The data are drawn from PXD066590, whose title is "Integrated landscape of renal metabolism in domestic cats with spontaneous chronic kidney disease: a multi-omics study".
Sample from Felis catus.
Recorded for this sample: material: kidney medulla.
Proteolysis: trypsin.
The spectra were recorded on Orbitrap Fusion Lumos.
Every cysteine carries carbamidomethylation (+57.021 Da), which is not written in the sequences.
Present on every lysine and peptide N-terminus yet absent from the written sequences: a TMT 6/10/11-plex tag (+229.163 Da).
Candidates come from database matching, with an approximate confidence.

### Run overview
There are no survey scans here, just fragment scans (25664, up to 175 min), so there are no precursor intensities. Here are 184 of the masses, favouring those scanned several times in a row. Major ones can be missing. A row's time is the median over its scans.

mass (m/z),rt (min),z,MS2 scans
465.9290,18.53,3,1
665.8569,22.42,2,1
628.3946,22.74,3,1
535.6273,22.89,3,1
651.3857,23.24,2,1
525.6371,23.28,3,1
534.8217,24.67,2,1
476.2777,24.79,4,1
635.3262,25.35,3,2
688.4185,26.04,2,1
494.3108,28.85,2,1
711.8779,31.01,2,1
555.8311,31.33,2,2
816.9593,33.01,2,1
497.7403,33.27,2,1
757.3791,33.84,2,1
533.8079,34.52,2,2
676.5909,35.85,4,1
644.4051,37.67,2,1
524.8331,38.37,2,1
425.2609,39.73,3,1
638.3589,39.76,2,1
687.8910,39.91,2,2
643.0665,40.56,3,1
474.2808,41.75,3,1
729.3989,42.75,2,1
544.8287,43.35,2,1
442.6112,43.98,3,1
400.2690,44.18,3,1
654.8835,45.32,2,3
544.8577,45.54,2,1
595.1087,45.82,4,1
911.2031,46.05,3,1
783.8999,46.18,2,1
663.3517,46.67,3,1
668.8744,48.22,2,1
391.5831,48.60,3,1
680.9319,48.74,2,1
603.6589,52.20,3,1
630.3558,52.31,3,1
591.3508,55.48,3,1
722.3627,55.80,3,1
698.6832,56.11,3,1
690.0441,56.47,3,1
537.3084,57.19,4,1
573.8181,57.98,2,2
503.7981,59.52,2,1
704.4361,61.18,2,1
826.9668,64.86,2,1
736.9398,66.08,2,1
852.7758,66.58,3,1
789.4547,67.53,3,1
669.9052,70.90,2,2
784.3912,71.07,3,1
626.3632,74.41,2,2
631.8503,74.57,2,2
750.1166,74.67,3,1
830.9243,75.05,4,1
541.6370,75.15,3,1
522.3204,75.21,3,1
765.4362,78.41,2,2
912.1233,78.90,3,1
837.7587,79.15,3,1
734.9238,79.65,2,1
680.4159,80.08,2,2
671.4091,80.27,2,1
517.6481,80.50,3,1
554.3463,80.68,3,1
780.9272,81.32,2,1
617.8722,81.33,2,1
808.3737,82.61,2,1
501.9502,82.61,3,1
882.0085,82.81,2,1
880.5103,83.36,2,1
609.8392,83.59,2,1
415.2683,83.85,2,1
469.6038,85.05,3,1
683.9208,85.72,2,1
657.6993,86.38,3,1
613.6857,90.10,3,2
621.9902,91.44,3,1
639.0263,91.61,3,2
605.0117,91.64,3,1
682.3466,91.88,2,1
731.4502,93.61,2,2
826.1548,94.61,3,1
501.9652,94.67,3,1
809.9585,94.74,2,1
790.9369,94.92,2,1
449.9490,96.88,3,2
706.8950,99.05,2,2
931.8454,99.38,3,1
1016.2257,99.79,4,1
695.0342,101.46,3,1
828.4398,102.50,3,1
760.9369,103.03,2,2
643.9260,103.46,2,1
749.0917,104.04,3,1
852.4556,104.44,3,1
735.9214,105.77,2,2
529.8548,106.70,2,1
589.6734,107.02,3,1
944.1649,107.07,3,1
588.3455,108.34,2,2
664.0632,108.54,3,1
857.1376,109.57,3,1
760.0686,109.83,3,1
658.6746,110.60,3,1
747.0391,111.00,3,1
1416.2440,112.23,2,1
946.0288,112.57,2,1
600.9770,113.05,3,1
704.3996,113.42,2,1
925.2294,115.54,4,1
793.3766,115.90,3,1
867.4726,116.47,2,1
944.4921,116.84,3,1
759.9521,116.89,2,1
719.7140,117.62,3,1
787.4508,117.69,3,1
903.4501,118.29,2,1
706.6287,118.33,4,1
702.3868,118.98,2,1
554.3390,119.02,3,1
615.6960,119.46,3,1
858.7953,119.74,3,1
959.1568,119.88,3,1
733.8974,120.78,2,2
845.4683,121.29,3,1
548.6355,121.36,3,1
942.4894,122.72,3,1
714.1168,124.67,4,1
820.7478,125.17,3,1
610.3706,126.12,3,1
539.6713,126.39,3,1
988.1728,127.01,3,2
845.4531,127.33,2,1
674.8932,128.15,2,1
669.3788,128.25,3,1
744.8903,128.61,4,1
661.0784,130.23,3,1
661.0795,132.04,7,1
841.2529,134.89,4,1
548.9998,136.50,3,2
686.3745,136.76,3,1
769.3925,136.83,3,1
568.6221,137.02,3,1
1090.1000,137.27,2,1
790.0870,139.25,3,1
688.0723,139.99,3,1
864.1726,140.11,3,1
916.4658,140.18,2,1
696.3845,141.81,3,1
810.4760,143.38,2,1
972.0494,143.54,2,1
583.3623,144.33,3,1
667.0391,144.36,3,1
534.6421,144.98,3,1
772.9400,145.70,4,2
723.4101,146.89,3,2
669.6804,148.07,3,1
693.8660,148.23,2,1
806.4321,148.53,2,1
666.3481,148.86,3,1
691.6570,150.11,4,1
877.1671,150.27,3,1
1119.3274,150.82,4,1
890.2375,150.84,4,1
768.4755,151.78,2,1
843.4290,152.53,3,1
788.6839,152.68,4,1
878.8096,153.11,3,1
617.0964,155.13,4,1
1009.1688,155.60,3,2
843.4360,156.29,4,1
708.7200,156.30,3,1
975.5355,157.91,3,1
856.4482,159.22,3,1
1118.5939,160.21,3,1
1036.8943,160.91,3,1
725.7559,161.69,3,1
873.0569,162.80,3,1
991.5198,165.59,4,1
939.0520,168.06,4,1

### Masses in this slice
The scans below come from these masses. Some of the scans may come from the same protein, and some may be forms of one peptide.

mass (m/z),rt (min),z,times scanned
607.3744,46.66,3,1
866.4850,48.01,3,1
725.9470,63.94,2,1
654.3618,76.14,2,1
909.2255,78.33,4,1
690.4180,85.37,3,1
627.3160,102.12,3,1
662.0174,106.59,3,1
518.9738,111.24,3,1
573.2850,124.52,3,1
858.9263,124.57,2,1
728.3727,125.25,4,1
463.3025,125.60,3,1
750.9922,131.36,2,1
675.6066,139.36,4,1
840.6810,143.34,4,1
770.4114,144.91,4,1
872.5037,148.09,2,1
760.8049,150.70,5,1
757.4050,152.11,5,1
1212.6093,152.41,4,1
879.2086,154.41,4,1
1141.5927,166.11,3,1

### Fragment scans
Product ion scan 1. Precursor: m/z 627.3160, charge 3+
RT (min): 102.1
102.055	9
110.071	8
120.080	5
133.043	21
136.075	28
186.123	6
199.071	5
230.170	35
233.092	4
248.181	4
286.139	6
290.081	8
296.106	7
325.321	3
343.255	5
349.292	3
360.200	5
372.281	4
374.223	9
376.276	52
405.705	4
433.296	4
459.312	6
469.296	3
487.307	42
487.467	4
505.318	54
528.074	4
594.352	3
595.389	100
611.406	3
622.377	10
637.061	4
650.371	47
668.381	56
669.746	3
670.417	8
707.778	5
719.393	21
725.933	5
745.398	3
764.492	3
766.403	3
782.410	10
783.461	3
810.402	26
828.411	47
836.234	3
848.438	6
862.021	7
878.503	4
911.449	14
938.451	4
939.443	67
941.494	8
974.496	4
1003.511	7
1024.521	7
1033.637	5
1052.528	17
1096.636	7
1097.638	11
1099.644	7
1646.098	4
Peak identities: immonium E (102.055) | immonium C(cam) (133.043) | immonium Y (136.075) | intact tag (230.170) | int CE (290.081) | b2+ (374.223) | y1+ (376.276) | y4-H2O++ (405.705) | a3+ (459.312) | b3-H2O+ (469.296) | b3+ (487.307) | y2+ (505.318) | a4+ (622.377) | b4+ (650.371) | y3+ (668.381) | a5+ (782.410) | b5+ (810.402) | y4+ (828.411) | a6+ (911.449) | b6+ (939.443) | y5+ (941.494) | b7+ (1052.528)
Candidate peptides: {"GSLYCELCYEK": "99%"}
From: PDZ and LIM domain 5 (PDLIM5, A0ABI7XXG6)

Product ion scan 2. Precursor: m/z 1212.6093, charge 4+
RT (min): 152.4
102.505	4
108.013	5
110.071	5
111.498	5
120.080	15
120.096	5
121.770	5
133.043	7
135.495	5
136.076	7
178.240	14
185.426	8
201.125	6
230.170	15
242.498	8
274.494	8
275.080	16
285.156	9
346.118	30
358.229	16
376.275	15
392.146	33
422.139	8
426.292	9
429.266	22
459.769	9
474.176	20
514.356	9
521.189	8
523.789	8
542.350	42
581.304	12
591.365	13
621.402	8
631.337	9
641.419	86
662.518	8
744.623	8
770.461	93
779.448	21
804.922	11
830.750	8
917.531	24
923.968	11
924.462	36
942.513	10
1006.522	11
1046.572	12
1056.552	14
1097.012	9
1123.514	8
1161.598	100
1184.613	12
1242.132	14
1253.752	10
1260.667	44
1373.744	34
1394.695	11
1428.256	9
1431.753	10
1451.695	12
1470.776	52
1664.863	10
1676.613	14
Peak identities: immonium H (110.071) | immonium F (120.080) | immonium C(cam) (133.043) | immonium Y (136.076) | intact tag (230.170) | int CN (275.080) | int NAV (285.156) | int ACN (346.118) | b1+ (358.229) | y1+ (376.275) | int FED (392.146) | b2+ (429.266) | a3+ (514.356) | int EFED (521.189) | b3+ (542.350) | y3+ (591.365) | b4+ (641.419) | b5+ (770.461) | y5+ (779.448) | b6+ (917.531) | y6+ (942.513) | y16++ (1006.522) | b7+ (1046.572) | y7+ (1056.552) | b8+ (1161.598) | y19++ (1184.613) | y20++ (1242.132) | b9+ (1260.667) | b10+ (1373.744) | y23++ (1394.695) | y11+ (1470.776) | y13+ (1664.863)
Candidate peptides: {"QALVEFEDVLGACNAVNYAADN[Deamidated]QIYIAGHPAFVNYSTSQK": "55%", "QALVEFEDVLGACNAVNYAADNQIYIAGHPAFVNYSTSQK as its M+1 isotope": "30%", "QALVEFEDVLGACNAVNYAADNQ[Deamidated]IYIAGHPAFVNYSTSQK": "5%"}
From: RRM domain-containing protein (HNRNPL, A0ABI8AAC1)

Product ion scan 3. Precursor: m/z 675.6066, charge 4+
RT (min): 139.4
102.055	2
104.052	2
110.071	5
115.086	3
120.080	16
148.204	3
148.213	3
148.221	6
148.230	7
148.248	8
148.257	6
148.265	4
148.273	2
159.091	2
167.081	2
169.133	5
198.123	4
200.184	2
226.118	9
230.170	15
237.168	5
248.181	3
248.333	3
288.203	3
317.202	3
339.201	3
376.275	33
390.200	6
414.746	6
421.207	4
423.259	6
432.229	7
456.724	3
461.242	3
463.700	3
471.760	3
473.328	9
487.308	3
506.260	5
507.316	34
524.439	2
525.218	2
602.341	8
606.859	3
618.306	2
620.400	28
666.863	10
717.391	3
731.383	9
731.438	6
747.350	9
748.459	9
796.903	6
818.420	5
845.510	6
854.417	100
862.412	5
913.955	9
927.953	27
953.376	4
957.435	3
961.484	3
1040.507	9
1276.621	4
Peak identities: immonium E (102.055) | immonium M (104.052) | immonium F (120.080) | immonium W (159.091) | int PQ-CO (198.123) | int PQ (226.118) | intact tag (230.170) | b1+ (317.202) | int PQL (339.201) | y1+ (376.275) | y5-NH3++ (414.746) | y5++ (423.259) | b2+ (432.229) | int KE (487.308) | y2+ (507.316) | b6++ (602.341) | b3+ (618.306) | y3+ (620.400) | b7++ (666.863) | b8++ (731.383) | y4-NH3+ (731.438) | b4+ (747.350) | y4+ (748.459) | b9++ (796.903) | y5+ (845.510) | b10++ (854.417) | b11++ (927.953) | b13++ (1040.507)
Candidate peptides: {"SDWEVKEEMDFPQLMK": "99%"}
From: Eukaryotic translation initiation factor 3 subunit D (EIF3D, A0ABI8AAD7)

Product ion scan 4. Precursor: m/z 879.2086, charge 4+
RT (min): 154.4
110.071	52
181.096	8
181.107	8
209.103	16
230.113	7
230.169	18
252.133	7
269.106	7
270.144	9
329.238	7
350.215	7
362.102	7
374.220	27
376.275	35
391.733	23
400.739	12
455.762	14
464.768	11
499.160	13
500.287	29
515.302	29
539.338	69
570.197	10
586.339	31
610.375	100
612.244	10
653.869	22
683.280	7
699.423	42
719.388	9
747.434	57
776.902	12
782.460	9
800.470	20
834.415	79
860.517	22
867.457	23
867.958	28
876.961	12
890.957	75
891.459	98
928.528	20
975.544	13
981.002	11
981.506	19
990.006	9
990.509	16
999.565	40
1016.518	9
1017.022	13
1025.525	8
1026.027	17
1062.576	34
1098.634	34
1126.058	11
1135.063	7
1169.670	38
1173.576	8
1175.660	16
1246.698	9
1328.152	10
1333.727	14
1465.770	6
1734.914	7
Peak identities: immonium H (110.071) | int AH-CO (181.107) | int AH (209.103) | int TQ (230.113) | intact tag (230.169) | int PTA-H2O (252.133) | int HM (269.106) | int PTA (270.144) | b1+ (329.238) | int MDD (362.102) | y4++ (374.220) | y1+ (376.275) | int HMDD (499.160) | b3+ (515.302) | y2+ (539.338) | b4+ (586.339) | y3+ (610.375) | b11++ (653.869) | b5+ (699.423) | b12++ (719.388) | y4+ (747.434) | b13++ (776.902) | b6-H2O+ (782.460) | b6+ (800.470) | b14++ (834.415) | y5+ (860.517) | y14++ (867.457) | y14++ iso1 (867.958) | b15++ (890.957) | b15++ iso1 (891.459) | b7+ (928.528) | y6+ (975.544) | b17-H2O++ (981.002) | y16++ (981.506) | b17++ (990.006) | b17++ iso1 (990.509) | b8+ (999.565) | b18-H2O++ (1016.518) | b18-H2O++ iso1 (1017.022) | b18++ (1025.525) | b18++ iso1 (1026.027) | y7+ (1062.576) | b9+ (1098.634) | b20-NH3++ (1126.058) | b10+ (1169.670) | y8+ (1175.660) | y9+ (1246.698) | y10+ (1333.727)
Candidate peptides: {"VADALTQAVAHMDDLPTAMSALSDLHAYK": "99%"}
From: Hemoglobin subunit alpha (HBA, P07405) (or a close relative)

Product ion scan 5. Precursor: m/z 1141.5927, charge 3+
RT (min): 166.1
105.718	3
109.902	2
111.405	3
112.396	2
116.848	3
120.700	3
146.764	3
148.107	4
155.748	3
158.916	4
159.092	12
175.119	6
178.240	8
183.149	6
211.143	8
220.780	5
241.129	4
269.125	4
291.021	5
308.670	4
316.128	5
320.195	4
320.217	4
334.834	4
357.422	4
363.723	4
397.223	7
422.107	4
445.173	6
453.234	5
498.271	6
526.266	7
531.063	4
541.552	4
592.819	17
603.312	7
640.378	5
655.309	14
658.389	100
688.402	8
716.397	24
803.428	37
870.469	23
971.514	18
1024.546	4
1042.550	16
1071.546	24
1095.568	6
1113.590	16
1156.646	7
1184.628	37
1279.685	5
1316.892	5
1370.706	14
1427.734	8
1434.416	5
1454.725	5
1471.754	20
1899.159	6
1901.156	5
Peak identities: immonium W (159.092) | y1+ (175.119) | int PL-CO (183.149) | int PL (211.143) | int PGN (269.125) | int WE (316.128) | int PLW (397.223) | int WEE (445.173) | int IWTP (498.271) | int PLWE (526.266) | y12++ (592.819) | b3+ (603.312) | y6-H2O+ (640.378) | int PLWEE (655.309) | y6+ (658.389) | a4+ (688.402) | b4+ (716.397) | b5+ (803.428) | y8+ (870.469) | y9+ (971.514) | y10-H2O+ (1024.546) | y10+ (1042.550) | b8+ (1071.546) | y11+ (1113.590) | b9+ (1184.628) | b10+ (1370.706) | b11-NH3+ (1454.725) | b11+ (1471.754)
Candidate peptides: {"VNCISPGNIWTPLWEELAAATPDPTATIR": "99%"}
From: Hydroxysteroid 17-beta dehydrogenase 14 (HSD17B14, A0ABI8AA75)

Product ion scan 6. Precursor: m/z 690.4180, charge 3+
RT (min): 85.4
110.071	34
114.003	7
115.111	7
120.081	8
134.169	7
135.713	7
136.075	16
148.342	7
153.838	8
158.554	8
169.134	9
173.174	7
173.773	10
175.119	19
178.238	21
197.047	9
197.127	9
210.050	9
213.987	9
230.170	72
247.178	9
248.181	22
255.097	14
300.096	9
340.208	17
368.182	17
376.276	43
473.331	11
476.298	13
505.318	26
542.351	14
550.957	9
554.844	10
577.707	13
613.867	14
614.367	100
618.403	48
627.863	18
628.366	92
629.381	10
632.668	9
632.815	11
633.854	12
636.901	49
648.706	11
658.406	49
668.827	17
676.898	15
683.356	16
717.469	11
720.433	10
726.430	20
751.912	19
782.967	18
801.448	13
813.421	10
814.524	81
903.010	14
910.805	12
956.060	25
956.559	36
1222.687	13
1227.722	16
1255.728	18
Peak identities: none made
Candidate peptides: unknown

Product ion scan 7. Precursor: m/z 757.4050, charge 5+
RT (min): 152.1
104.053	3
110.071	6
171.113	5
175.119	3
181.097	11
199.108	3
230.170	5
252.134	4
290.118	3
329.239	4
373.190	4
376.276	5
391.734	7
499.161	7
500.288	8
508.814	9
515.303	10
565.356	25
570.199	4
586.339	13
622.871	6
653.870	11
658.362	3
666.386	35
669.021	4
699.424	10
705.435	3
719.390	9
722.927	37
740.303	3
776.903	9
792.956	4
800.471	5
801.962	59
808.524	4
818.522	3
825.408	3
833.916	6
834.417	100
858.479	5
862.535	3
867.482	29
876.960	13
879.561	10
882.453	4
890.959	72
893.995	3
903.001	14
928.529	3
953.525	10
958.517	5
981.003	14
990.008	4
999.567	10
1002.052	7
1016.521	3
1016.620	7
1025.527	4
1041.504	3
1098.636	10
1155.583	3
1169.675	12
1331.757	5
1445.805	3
Against scan 4, the neutral mass is about 269.18 Da heavier. Recurring here: that scan's b10+, b11++, b12++, b13++, b14++, b15++, b17++ and b18++. Moved by the same mass, divided by the ion's charge: scan 4's y2+ to 808.524 (y4+ here), y3+ to 879.561 (y5+ here), y4+ to 1016.620 (y6+ here), y4++ to 508.814 (y6++ here), y7+ to 1331.757 (y9+ here).
Peak identities: immonium M (104.053) | immonium H (110.071) | int AV (171.113) | y1+ (175.119) | int PT-H2O (181.097) | int PT (199.108) | intact tag (230.170) | int AMS (290.118) | b1+ (329.239) | int HMDD (499.161) | y6++ (508.814) | b3+ (515.303) | y7++ (565.356) | b4+ (586.339) | y8++ (622.871) | b11++ (653.870) | y9++ (666.386) | b5+ (699.424) | b12++ (719.390) | y10++ (722.927) | b13++ (776.903) | y12-H2O++ (792.956) | b6+ (800.471) | y12++ (801.962) | y4+ (808.524) | b14-H2O++ (825.408) | b14++ (834.417) | y13-H2O++ (858.479) | y5-NH3+ (862.535) | y13++ (867.482) | y5+ (879.561) | b15-NH3++ (882.453) | b15++ (890.959) | y14-H2O++ (893.995) | y14++ (903.001) | b7+ (928.529) | y15++ (953.525) | b17-H2O++ (981.003) | b17++ (990.008) | b8+ (999.567) | y16++ (1002.052) | b18-H2O++ (1016.521) | y6+ (1016.620) | b18++ (1025.527) | b9+ (1098.636) | b10+ (1169.675) | y9+ (1331.757)
Candidate peptides: {"VADALTQAVAHMDDLPTAMSALSDLHAYKLR": "99%"}
From: Hemoglobin subunit alpha (HBA, P07405) (or a close relative)

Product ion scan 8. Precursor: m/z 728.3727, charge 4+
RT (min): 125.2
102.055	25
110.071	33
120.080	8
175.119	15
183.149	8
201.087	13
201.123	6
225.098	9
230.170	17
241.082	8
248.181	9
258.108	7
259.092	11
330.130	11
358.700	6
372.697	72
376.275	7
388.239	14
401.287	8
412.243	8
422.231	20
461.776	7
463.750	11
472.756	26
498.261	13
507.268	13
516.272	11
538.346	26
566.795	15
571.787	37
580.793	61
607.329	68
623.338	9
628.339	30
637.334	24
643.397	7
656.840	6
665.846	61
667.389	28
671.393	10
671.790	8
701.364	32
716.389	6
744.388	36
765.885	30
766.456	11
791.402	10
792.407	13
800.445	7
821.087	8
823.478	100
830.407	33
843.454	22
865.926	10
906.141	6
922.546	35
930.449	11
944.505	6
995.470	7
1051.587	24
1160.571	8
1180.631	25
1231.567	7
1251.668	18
Peak identities: immonium E (102.055) | immonium H (110.071) | immonium F (120.080) | y1+ (175.119) | int AE (201.087) | int VT (201.123) | intact tag (230.170) | int EE-H2O (241.082) | int GAE (258.108) | int EE (259.092) | int AEE (330.130) | b4++ (372.697) | y3+ (401.287) | y7++ (412.243) | b5++ (422.231) | y8++ (461.776) | b6-H2O++ (463.750) | b6++ (472.756) | b7-H2O++ (507.268) | b7++ (516.272) | y4+ (538.346) | b8-H2O++ (571.787) | b8++ (580.793) | b3+ (607.329) | b9++ (637.334) | b10-H2O++ (656.840) | b10++ (665.846) | y5+ (667.389) | b11++ (701.364) | a4+ (716.389) | b4+ (744.388) | b12++ (765.885) | y6+ (766.456) | y7+ (823.478) | b13++ (830.407) | b5+ (843.454) | b14++ (865.926) | y8+ (922.546) | b15++ (930.449) | b6+ (944.505) | y9+ (1051.587) | b8+ (1160.571) | y10+ (1180.631) | y11+ (1251.668)
Candidate peptides: {"TFEHVTSEIGAEEAEEVGVEHLLR": "99%"}
From: MPN domain-containing protein (PSMD7, A0ABI7WB74)

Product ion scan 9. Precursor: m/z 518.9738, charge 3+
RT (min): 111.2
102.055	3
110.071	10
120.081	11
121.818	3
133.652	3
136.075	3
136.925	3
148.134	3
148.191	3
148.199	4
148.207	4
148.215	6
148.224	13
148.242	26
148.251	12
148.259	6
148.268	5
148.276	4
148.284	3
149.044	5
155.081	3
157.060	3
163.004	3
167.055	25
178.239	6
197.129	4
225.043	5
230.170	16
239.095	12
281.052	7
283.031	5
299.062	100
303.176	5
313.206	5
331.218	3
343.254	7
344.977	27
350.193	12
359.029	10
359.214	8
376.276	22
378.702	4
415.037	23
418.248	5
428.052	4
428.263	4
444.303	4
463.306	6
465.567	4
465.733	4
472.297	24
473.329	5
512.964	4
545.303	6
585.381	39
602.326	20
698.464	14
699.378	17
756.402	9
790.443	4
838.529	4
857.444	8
Peak identities: immonium E (102.055) | intact tag (230.170) | y2+ (303.176) | a1+ (331.218) | y6++ (350.193) | b1+ (359.214) | y7++ (378.702) | a2+ (444.303) | b2+ (472.297) | parent-H2O+++ (512.964) | y4+ (545.303) | b3+ (585.381) | y5+ (602.326) | b4+ (698.464) | y6+ (699.378) | y7+ (756.402) | b6-H2O+ (838.529) | y8+ (857.444)
Candidate peptides: {"ELLLTGPGLEQR": "99%"}
From: B3/B4 tRNA-binding domain-containing protein (LRRC47, A0ABI8AMI9)

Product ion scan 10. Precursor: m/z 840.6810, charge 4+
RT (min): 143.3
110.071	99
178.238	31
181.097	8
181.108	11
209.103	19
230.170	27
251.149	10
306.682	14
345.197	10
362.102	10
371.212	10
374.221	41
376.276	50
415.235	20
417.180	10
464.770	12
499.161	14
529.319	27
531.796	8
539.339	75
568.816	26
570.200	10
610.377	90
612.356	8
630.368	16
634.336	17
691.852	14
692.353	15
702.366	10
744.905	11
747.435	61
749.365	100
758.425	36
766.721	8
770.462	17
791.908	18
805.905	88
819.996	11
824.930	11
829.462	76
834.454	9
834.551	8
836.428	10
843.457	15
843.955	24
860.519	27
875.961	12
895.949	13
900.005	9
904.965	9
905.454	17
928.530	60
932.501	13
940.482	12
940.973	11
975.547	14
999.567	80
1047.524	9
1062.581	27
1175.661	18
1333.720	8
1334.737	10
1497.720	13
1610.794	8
Against scan 4, this peptide measures about 154.11 Da lighter. Recurring here: that scan's y3+, y4+, y4++, y5+, y6+, y7+, y8+ and y10+.
Peak identities: immonium H (110.071) | int AH-CO (181.108) | int AH (209.103) | intact tag (230.170) | int LH (251.149) | b1+ (345.197) | int MDD (362.102) | y4++ (374.221) | y1+ (376.276) | int PTAM[Oxidation] (417.180) | int HMDD (499.161) | b3+ (529.319) | y7++ (531.796) | y2+ (539.339) | b9++ (568.816) | y3+ (610.377) | b4-H2O+ (612.356) | b4+ (630.368) | b10++ (634.336) | b11++ (691.852) | b11++ iso1 (692.353) | y4+ (747.435) | b12++ (749.365) | b5+ (758.425) | b13++ (805.905) | b6+ (829.462) | parent-NH3++++ (836.428) | y5+ (860.519) | b15-H2O++ (895.949) | b7+ (928.530) | b16++ (940.482) | y6+ (975.547) | b8+ (999.567) | y7+ (1062.581) | y8+ (1175.661) | y10+ (1333.720) | b12+ (1497.720) | b13+ (1610.794)
Candidate peptides: {"DALTQAVAHMDDLPTAM[Oxidation]SALSDLHAYK": "99%"}
From: Hemoglobin subunit alpha (HBA, P07405) (or a close relative)

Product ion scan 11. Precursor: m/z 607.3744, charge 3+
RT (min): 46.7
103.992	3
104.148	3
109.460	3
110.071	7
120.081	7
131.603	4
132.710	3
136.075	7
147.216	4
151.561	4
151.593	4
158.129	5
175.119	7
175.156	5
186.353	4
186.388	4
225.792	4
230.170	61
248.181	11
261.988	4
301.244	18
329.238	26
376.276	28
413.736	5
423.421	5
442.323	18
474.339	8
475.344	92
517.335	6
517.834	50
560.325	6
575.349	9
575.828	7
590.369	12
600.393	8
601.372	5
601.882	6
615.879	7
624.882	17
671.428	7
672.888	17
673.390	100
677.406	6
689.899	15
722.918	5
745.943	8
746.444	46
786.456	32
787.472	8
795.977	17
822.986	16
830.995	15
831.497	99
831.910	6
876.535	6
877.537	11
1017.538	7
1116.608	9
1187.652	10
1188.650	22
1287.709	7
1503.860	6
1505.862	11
Peak identities: intact tag (230.170) | a1+ (301.244) | b1+ (329.238) | y1+ (376.276) | b2+ (442.323) | y2+ (475.344) | y5++ (517.834) | int DKS (560.325) | y6++ (575.349) | y3+ (590.369) | b4+ (600.393) | parent-H2O+++ (601.372) | b8++ (615.879) | b5+ (671.428) | b9++ (673.390) | y4+ (677.406) | y9++ (689.899) | b10++ (722.918) | y10++ (746.444) | b6+ (786.456)
Candidate peptides: {"VLSAADKSN[Deamidated]VK": "99%"}
From: Hemoglobin subunit alpha (HBA, P07405) (or a close relative)

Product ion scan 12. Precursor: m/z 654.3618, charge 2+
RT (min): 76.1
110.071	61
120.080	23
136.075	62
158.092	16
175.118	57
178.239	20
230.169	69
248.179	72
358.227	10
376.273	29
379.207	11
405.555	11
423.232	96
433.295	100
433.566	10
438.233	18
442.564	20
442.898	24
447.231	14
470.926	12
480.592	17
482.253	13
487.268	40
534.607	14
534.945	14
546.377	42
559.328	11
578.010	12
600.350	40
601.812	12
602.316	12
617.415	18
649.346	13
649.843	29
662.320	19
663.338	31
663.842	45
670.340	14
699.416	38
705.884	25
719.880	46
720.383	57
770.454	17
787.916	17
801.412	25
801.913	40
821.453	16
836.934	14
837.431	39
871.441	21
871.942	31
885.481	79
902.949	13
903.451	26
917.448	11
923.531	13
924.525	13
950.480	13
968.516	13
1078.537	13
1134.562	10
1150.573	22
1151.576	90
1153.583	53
Peak identities: immonium F (120.080) | y1-NH3+ (158.092) | y1+ (175.118) | intact tag (230.169) | b2+ (358.227) | y3+ (423.232) | b3+ (487.268) | b4+ (600.350) | b5+ (699.416) | b6+ (770.454) | y7+ (821.453) | b7+ (885.481) | y8+ (950.480) | b8-H2O+ (968.516)
Candidate peptides: {"GAEIVADTFR": "99%"}
From: DDAH family member 2, ADMA-independent (DDAH2, A0ABI7Y2B1)

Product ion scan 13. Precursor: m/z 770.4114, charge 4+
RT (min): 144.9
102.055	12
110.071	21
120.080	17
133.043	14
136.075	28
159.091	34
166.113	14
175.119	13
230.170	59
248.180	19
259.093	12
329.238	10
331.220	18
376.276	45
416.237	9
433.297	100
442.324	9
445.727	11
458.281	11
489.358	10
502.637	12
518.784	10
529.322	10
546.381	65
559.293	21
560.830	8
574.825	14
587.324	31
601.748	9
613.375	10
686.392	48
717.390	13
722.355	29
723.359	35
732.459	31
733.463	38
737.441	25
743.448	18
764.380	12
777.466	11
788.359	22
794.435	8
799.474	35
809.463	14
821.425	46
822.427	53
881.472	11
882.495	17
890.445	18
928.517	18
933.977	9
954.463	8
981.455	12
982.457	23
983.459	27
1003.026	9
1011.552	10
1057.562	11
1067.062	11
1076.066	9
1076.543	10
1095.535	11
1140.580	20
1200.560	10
Peak identities: immonium E (102.055) | immonium Y (136.075) | y2++ (166.113) | y1+ (175.119) | intact tag (230.170) | b1+ (329.238) | y2+ (331.220) | b2+ (458.281) | y10+++ (502.637) | b3+ (587.324) | b4+ (686.392) | b5+ (799.474) | y11-NH3++ (809.463) | y12++ (882.495) | b6+ (928.517) | y14-NH3++ (1003.026) | b7+ (1057.562) | y15-H2O++ (1067.062) | y15++ (1076.066) | y16++ (1140.580)
Candidate peptides: {"VEEVLEEEEEEYVVEKVLDRR": "99%"}
From: Chromobox 1 (CBX1, A0ABI8AHK1)
Likely also present: DVDYVCISDNYWLGK [z=3] - y1+ (376.276) | y2+ (433.297) | y3+ (546.381) | b3+ (559.293) | b4+ (722.355) | y4+ (732.459) | b5+ (821.425) | b6+ (981.455)

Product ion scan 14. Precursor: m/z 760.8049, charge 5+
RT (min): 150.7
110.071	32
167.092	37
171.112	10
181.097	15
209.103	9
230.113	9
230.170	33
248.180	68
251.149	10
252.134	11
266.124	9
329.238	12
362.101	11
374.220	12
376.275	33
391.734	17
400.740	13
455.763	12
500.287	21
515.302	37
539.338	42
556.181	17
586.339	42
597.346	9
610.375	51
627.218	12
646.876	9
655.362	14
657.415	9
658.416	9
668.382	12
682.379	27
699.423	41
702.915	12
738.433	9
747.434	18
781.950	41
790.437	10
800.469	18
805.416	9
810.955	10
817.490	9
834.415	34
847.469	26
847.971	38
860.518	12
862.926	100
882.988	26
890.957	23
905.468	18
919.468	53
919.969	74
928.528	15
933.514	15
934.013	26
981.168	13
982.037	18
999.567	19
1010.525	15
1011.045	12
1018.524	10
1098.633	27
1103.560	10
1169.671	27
Peak identities: immonium H (110.071) | intact tag (230.170) | b1+ (329.238) | int MDD (362.101) | b3+ (515.302) | b4+ (586.339) | b5+ (699.423) | b6+ (800.469) | b14++ (834.415) | b15++ (890.957) | b7+ (928.528) | b8+ (999.567) | b9+ (1098.633) | b10+ (1169.671)
Candidate peptides: {"VADALTQAVAHMDDLPTAM[Oxidation]SALSDLHAYKLR as its M+1 isotope": "85%", "another sequence or form": "15%"}
From: Hemoglobin subunit alpha (HBA, P07405) (or a close relative)

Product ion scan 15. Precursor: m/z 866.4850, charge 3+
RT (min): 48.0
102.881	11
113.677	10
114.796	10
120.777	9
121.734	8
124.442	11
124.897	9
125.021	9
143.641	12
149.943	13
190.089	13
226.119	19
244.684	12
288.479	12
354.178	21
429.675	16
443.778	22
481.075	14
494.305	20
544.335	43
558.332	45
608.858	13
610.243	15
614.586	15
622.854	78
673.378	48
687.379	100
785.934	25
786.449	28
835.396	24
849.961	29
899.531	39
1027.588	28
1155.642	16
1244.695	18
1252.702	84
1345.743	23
Peak identities: int PQ (226.119) | int PQQ (354.178) | b4++ (443.778) | b5++ (494.305) | b6++ (558.332) | b7++ (622.854) | b8++ (673.378) | y7+ (687.379) | b10++ (785.934) | y8+ (786.449) | b11++ (849.961) | y9+ (899.531) | y10+ (1027.588) | y11+ (1155.642) | b7+ (1244.695) | y12+ (1252.702) | b8+ (1345.743)
Candidate peptides: {"KANNTQETPQQLVPSVASAR": "99%"}
From: PDZ and LIM domain 5 (PDLIM5, A0ABI7XXG6)

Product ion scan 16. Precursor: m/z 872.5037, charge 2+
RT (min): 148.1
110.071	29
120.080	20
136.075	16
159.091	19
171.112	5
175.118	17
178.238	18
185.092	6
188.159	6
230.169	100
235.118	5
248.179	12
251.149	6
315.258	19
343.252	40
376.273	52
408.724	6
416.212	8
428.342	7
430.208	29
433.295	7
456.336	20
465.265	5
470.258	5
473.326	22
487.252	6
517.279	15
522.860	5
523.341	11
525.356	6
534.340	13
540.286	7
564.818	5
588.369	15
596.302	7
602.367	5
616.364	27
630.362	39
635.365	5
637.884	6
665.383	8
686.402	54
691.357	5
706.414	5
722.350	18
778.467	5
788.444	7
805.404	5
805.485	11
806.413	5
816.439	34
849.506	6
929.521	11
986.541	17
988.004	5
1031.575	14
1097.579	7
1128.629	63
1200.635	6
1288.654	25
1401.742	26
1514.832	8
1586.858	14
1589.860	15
Peak identities: immonium F (120.080) | y1+ (175.118) | intact tag (230.169) | a1+ (315.258) | b1+ (343.252) | a2+ (428.342) | b2+ (456.336) | y4+ (534.340) | y10++ (564.818) | a3+ (588.369) | b3+ (616.364) | y7+ (805.485) | y9+ (1031.575) | b8+ (1097.579) | y10+ (1128.629) | y11+ (1288.654) | y12+ (1401.742)
Candidate peptides: {"LLCPPETGLFLVR": "99%"}
From: Tyrosine-protein kinase (CSK, A0ABI8A1D8)

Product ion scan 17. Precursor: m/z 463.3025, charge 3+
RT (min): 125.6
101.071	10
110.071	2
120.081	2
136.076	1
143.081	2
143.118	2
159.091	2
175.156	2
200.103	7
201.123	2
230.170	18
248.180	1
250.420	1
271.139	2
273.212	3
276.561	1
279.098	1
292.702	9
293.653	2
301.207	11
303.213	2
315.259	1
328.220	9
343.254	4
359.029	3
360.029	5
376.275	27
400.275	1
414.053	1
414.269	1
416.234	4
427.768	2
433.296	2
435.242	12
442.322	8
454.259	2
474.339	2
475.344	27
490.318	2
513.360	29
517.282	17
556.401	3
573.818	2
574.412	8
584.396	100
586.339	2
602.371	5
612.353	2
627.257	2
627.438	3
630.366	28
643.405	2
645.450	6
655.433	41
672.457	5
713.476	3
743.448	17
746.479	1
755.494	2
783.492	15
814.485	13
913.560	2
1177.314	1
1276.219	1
Peak identities: intact tag (230.170) | a1+ (273.212) | b1+ (301.207) | int TLL (328.220) | y1+ (376.275) | b2+ (416.234) | y2+ (475.344) | b3+ (517.282) | y3-H2O+ (556.401) | y3+ (574.412) | a4+ (602.371) | b4-H2O+ (612.353) | y4-H2O+ (627.438) | b4+ (630.366) | y4+ (645.450) | b5+ (743.448) | b6+ (814.485) | b7+ (913.560)
Candidate peptides: {"ADTLLAVVK": "99%"}
From: Scaffold attachment factor B2 (SAFB2, A0ABI7ZP83)

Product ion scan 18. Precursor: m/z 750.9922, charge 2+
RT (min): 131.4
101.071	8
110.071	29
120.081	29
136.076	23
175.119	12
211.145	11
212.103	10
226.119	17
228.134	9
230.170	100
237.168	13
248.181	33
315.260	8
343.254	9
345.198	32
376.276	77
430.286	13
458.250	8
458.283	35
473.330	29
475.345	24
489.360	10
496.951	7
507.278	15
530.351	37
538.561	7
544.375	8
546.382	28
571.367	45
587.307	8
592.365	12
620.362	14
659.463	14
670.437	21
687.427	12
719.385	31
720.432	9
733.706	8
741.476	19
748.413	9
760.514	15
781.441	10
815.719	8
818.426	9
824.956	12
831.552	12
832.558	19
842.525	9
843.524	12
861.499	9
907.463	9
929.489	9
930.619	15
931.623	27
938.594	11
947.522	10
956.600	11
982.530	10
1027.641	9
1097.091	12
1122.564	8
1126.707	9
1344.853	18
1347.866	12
Peak identities: intact tag (230.170) | b1+ (345.198) | y1+ (376.276) | a2+ (430.286) | b2+ (458.283) | y2+ (475.345) | y3+ (546.382) | b3+ (571.367) | y4+ (659.463) | b4+ (670.437) | b5+ (741.476) | y5+ (760.514) | y6+ (831.552) | b6+ (842.525) | y7+ (930.619)
Candidate peptides: {"DLIVATIAVK": "99%"}
From: Bifunctional purine biosynthesis protein ATIC (ATIC, A0ABI7ZRX7)

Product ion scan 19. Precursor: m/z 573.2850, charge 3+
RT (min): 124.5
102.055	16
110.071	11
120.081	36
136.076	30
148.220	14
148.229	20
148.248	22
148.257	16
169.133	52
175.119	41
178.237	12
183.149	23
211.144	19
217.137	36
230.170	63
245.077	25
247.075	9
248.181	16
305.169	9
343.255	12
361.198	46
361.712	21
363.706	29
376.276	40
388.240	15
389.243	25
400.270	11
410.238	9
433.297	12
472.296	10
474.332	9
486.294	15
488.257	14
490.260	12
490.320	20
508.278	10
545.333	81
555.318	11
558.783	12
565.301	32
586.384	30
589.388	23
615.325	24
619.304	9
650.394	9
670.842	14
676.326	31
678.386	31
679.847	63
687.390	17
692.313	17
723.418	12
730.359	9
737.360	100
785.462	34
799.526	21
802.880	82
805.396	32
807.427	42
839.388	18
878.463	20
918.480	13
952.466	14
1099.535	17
Peak identities: immonium E (102.055) | immonium F (120.081) | immonium Y (136.076) | y1+ (175.119) | intact tag (230.170) | y4+ (490.260) | b2+ (508.278) | b3+ (565.301) | y5+ (619.304) | a4+ (650.394) | y6+ (676.326) | b4+ (678.386) | b5+ (807.427) | y7+ (839.388) | b6+ (878.463)
Candidate peptides: {"FMGIEAYGESIDR as its M+1 isotope": "90%"}
From: Glycosyl hydrolase family 13 catalytic domain-containing protein (SLC3A1, A0ABI7XXP2)

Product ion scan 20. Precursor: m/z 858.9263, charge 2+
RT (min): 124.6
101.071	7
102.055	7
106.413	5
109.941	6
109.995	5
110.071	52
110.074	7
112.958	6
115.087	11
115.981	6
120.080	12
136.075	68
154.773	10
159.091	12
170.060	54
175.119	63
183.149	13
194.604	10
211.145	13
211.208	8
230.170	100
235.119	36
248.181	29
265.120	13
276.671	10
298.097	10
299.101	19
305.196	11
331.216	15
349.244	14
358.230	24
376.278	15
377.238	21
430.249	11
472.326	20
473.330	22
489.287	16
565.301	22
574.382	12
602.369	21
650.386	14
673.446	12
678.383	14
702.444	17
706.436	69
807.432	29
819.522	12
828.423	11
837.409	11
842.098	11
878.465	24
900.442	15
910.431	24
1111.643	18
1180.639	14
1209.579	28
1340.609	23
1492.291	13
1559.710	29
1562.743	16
Peak identities: immonium E (102.055) | immonium F (120.080) | immonium Y (136.075) | y1+ (175.119) | intact tag (230.170) | a1+ (349.244) | b1+ (377.238) | b3+ (565.301) | a4+ (650.386) | b4+ (678.383) | b5+ (807.432) | b6+ (878.465) | y8+ (910.431) | y11+ (1209.579) | y12+ (1340.609)
Candidate peptides: {"FMGIEAYGESIDR": "99%"}
From: Glycosyl hydrolase family 13 catalytic domain-containing protein (SLC3A1, A0ABI7XXP2)
Likely also present: TTGIVM[Oxidation]DSGDGVTHTVPIYEGYALPHAILR [z=4] - y4+ (472.326) | b3+ (489.287) | b4+ (602.369) | y6+ (706.436) | y7+ (819.522)

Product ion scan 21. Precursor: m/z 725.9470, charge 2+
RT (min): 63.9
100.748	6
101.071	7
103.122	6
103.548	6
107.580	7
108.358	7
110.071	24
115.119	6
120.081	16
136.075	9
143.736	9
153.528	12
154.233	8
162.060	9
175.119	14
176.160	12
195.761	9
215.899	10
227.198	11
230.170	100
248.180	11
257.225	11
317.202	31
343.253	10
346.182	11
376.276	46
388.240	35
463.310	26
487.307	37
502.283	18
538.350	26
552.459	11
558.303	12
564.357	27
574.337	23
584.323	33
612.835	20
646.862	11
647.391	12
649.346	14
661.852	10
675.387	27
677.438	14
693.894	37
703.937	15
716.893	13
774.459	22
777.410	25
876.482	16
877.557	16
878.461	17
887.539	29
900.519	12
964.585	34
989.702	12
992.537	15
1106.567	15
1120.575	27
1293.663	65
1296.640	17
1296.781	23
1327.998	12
Peak identities: intact tag (230.170) | b1+ (317.202) | y1+ (376.276) | b2+ (388.240) | y2+ (463.310) | b3+ (487.307) | y3+ (564.357) | b4+ (574.337) | a5+ (647.391) | b5+ (675.387) | y4+ (677.438) | b6+ (774.459) | y6+ (877.557) | b7+ (887.539) | y7+ (964.585)
Candidate peptides: {"SAVSTVLTSK": "99%"}
From: Hemoglobin subunit alpha (HBA, P07405) (or a close relative)

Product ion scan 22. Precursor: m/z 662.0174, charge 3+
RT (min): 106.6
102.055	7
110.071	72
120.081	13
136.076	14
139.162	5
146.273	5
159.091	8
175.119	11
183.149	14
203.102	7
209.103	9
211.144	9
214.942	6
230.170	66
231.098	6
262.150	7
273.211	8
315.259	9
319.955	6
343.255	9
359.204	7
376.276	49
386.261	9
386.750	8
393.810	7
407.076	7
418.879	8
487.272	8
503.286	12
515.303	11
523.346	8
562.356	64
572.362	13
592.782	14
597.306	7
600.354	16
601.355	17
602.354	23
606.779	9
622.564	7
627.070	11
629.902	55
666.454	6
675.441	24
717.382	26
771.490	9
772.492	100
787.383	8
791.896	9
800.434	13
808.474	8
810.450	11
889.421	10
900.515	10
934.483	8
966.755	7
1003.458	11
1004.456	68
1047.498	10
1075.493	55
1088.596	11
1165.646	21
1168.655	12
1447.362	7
Peak identities: none made
Candidate peptides: unknown

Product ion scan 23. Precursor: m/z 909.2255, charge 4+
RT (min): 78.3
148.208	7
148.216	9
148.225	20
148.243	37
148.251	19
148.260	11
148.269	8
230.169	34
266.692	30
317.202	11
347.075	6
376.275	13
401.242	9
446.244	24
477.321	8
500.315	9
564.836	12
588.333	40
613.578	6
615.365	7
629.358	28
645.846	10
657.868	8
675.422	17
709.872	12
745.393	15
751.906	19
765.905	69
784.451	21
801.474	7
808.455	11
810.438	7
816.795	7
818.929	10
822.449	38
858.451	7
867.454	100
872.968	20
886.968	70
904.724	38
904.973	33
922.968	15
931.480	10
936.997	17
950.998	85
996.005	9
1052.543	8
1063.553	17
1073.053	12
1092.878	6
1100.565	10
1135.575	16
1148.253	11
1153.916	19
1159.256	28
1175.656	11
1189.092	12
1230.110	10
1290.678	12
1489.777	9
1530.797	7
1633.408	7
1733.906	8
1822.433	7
Peak identities: intact tag (230.169) | y2++ (266.692) | b1+ (317.202) | y1+ (376.275) | y5++ (401.242) | b2+ (446.244) | b5++ (500.315) | b6++ (564.836) | y9++ (588.333) | b7++ (629.358) | y10++ (645.846) | b8++ (657.868) | y11++ (709.872) | y12++ (745.393) | b10++ (765.905) | y5-NH3+ (784.451) | y5+ (801.474) | y13++ (818.929) | b11++ (822.449) | y14-H2O++ (858.451) | y14++ (867.454) | b12++ (886.968) | parent-H2O++++ (904.724) | parent-NH3++++ (904.973) | y15-NH3++ (922.968) | y15++ (931.480) | b13++ (950.998) | y16++ (996.005) | y17++ (1052.543) | y25+++ (1063.553) | b15++ (1073.053) | y9+ (1175.656) | y20++ (1189.092) | b18++ (1230.110) | y10+ (1290.678) | y12+ (1489.777) | b10+ (1530.797) | y14+ (1733.906)
Candidate peptides: {"SEPVKEEGSELEQPFAQDTSSVGPDRK": "99%"}
From: Scaffold attachment factor B2 (SAFB2, A0ABI7ZP83)

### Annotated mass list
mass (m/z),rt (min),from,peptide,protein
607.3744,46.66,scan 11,VLSAADKSN[Deamidated]VK,HBA (or a close relative)
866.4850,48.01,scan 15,KANNTQETPQQLVPSVASAR,PDLIM5
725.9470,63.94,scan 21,SAVSTVLTSK,HBA (or a close relative)
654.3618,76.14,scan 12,GAEIVADTFR,DDAH2
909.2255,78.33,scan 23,SEPVKEEGSELEQPFAQDTSSVGPDRK,SAFB2
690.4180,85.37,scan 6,unlabelled,-
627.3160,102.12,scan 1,GSLYCELCYEK,PDLIM5
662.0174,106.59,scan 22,unlabelled,-
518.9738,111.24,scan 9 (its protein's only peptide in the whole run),ELLLTGPGLEQR,LRRC47 (rests on one peptide)
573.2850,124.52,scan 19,FMGIEAYGESIDR as its M+1 isotope,SLC3A1
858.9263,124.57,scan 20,FMGIEAYGESIDR,SLC3A1
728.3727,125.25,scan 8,TFEHVTSEIGAEEAEEVGVEHLLR,PSMD7
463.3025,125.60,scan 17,ADTLLAVVK,SAFB2
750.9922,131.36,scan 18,DLIVATIAVK,ATIC
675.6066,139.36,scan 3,SDWEVKEEMDFPQLMK,EIF3D
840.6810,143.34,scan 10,DALTQAVAHMDDLPTAM[Oxidation]SALSDLHAYK,HBA (or a close relative)
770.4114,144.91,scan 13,VEEVLEEEEEEYVVEKVLDRR,CBX1
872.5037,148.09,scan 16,LLCPPETGLFLVR,CSK
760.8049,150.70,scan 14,VADALTQAVAHMDDLPTAM[Oxidation]SALSDLHAYKLR as its M+1 isotope,HBA (or a close relative)
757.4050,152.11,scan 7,VADALTQAVAHMDDLPTAMSALSDLHAYKLR,HBA (or a close relative)
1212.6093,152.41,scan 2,QALVEFEDVLGACNAVNYAADN[Deamidated]QIYIAGHPAFVNYSTSQK (modification uncertain),HNRNPL
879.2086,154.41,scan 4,VADALTQAVAHMDDLPTAMSALSDLHAYK,HBA (or a close relative)
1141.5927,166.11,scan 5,VNCISPGNIWTPLWEELAAATPDPTATIR,HSD17B14

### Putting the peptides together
- Scans 1 and 15: 2 peptides of PDZ and LIM domain 5 (PDLIM5, A0ABI7XXG6). These scans cover residues 311-330 and 469-479 of its 634 residues.
- Scans 4, 7, 10, 11, 14 and 21: 5 peptides of Hemoglobin subunit alpha (HBA, P07405). These scans cover residues 1-11, 62-92 and 130-139 of its 141 residues.
- Scans 17 and 23: 2 peptides of Scaffold attachment factor B2 (SAFB2, A0ABI7ZP83). These scans cover residues 329-355 and 388-396 of its 1048 residues.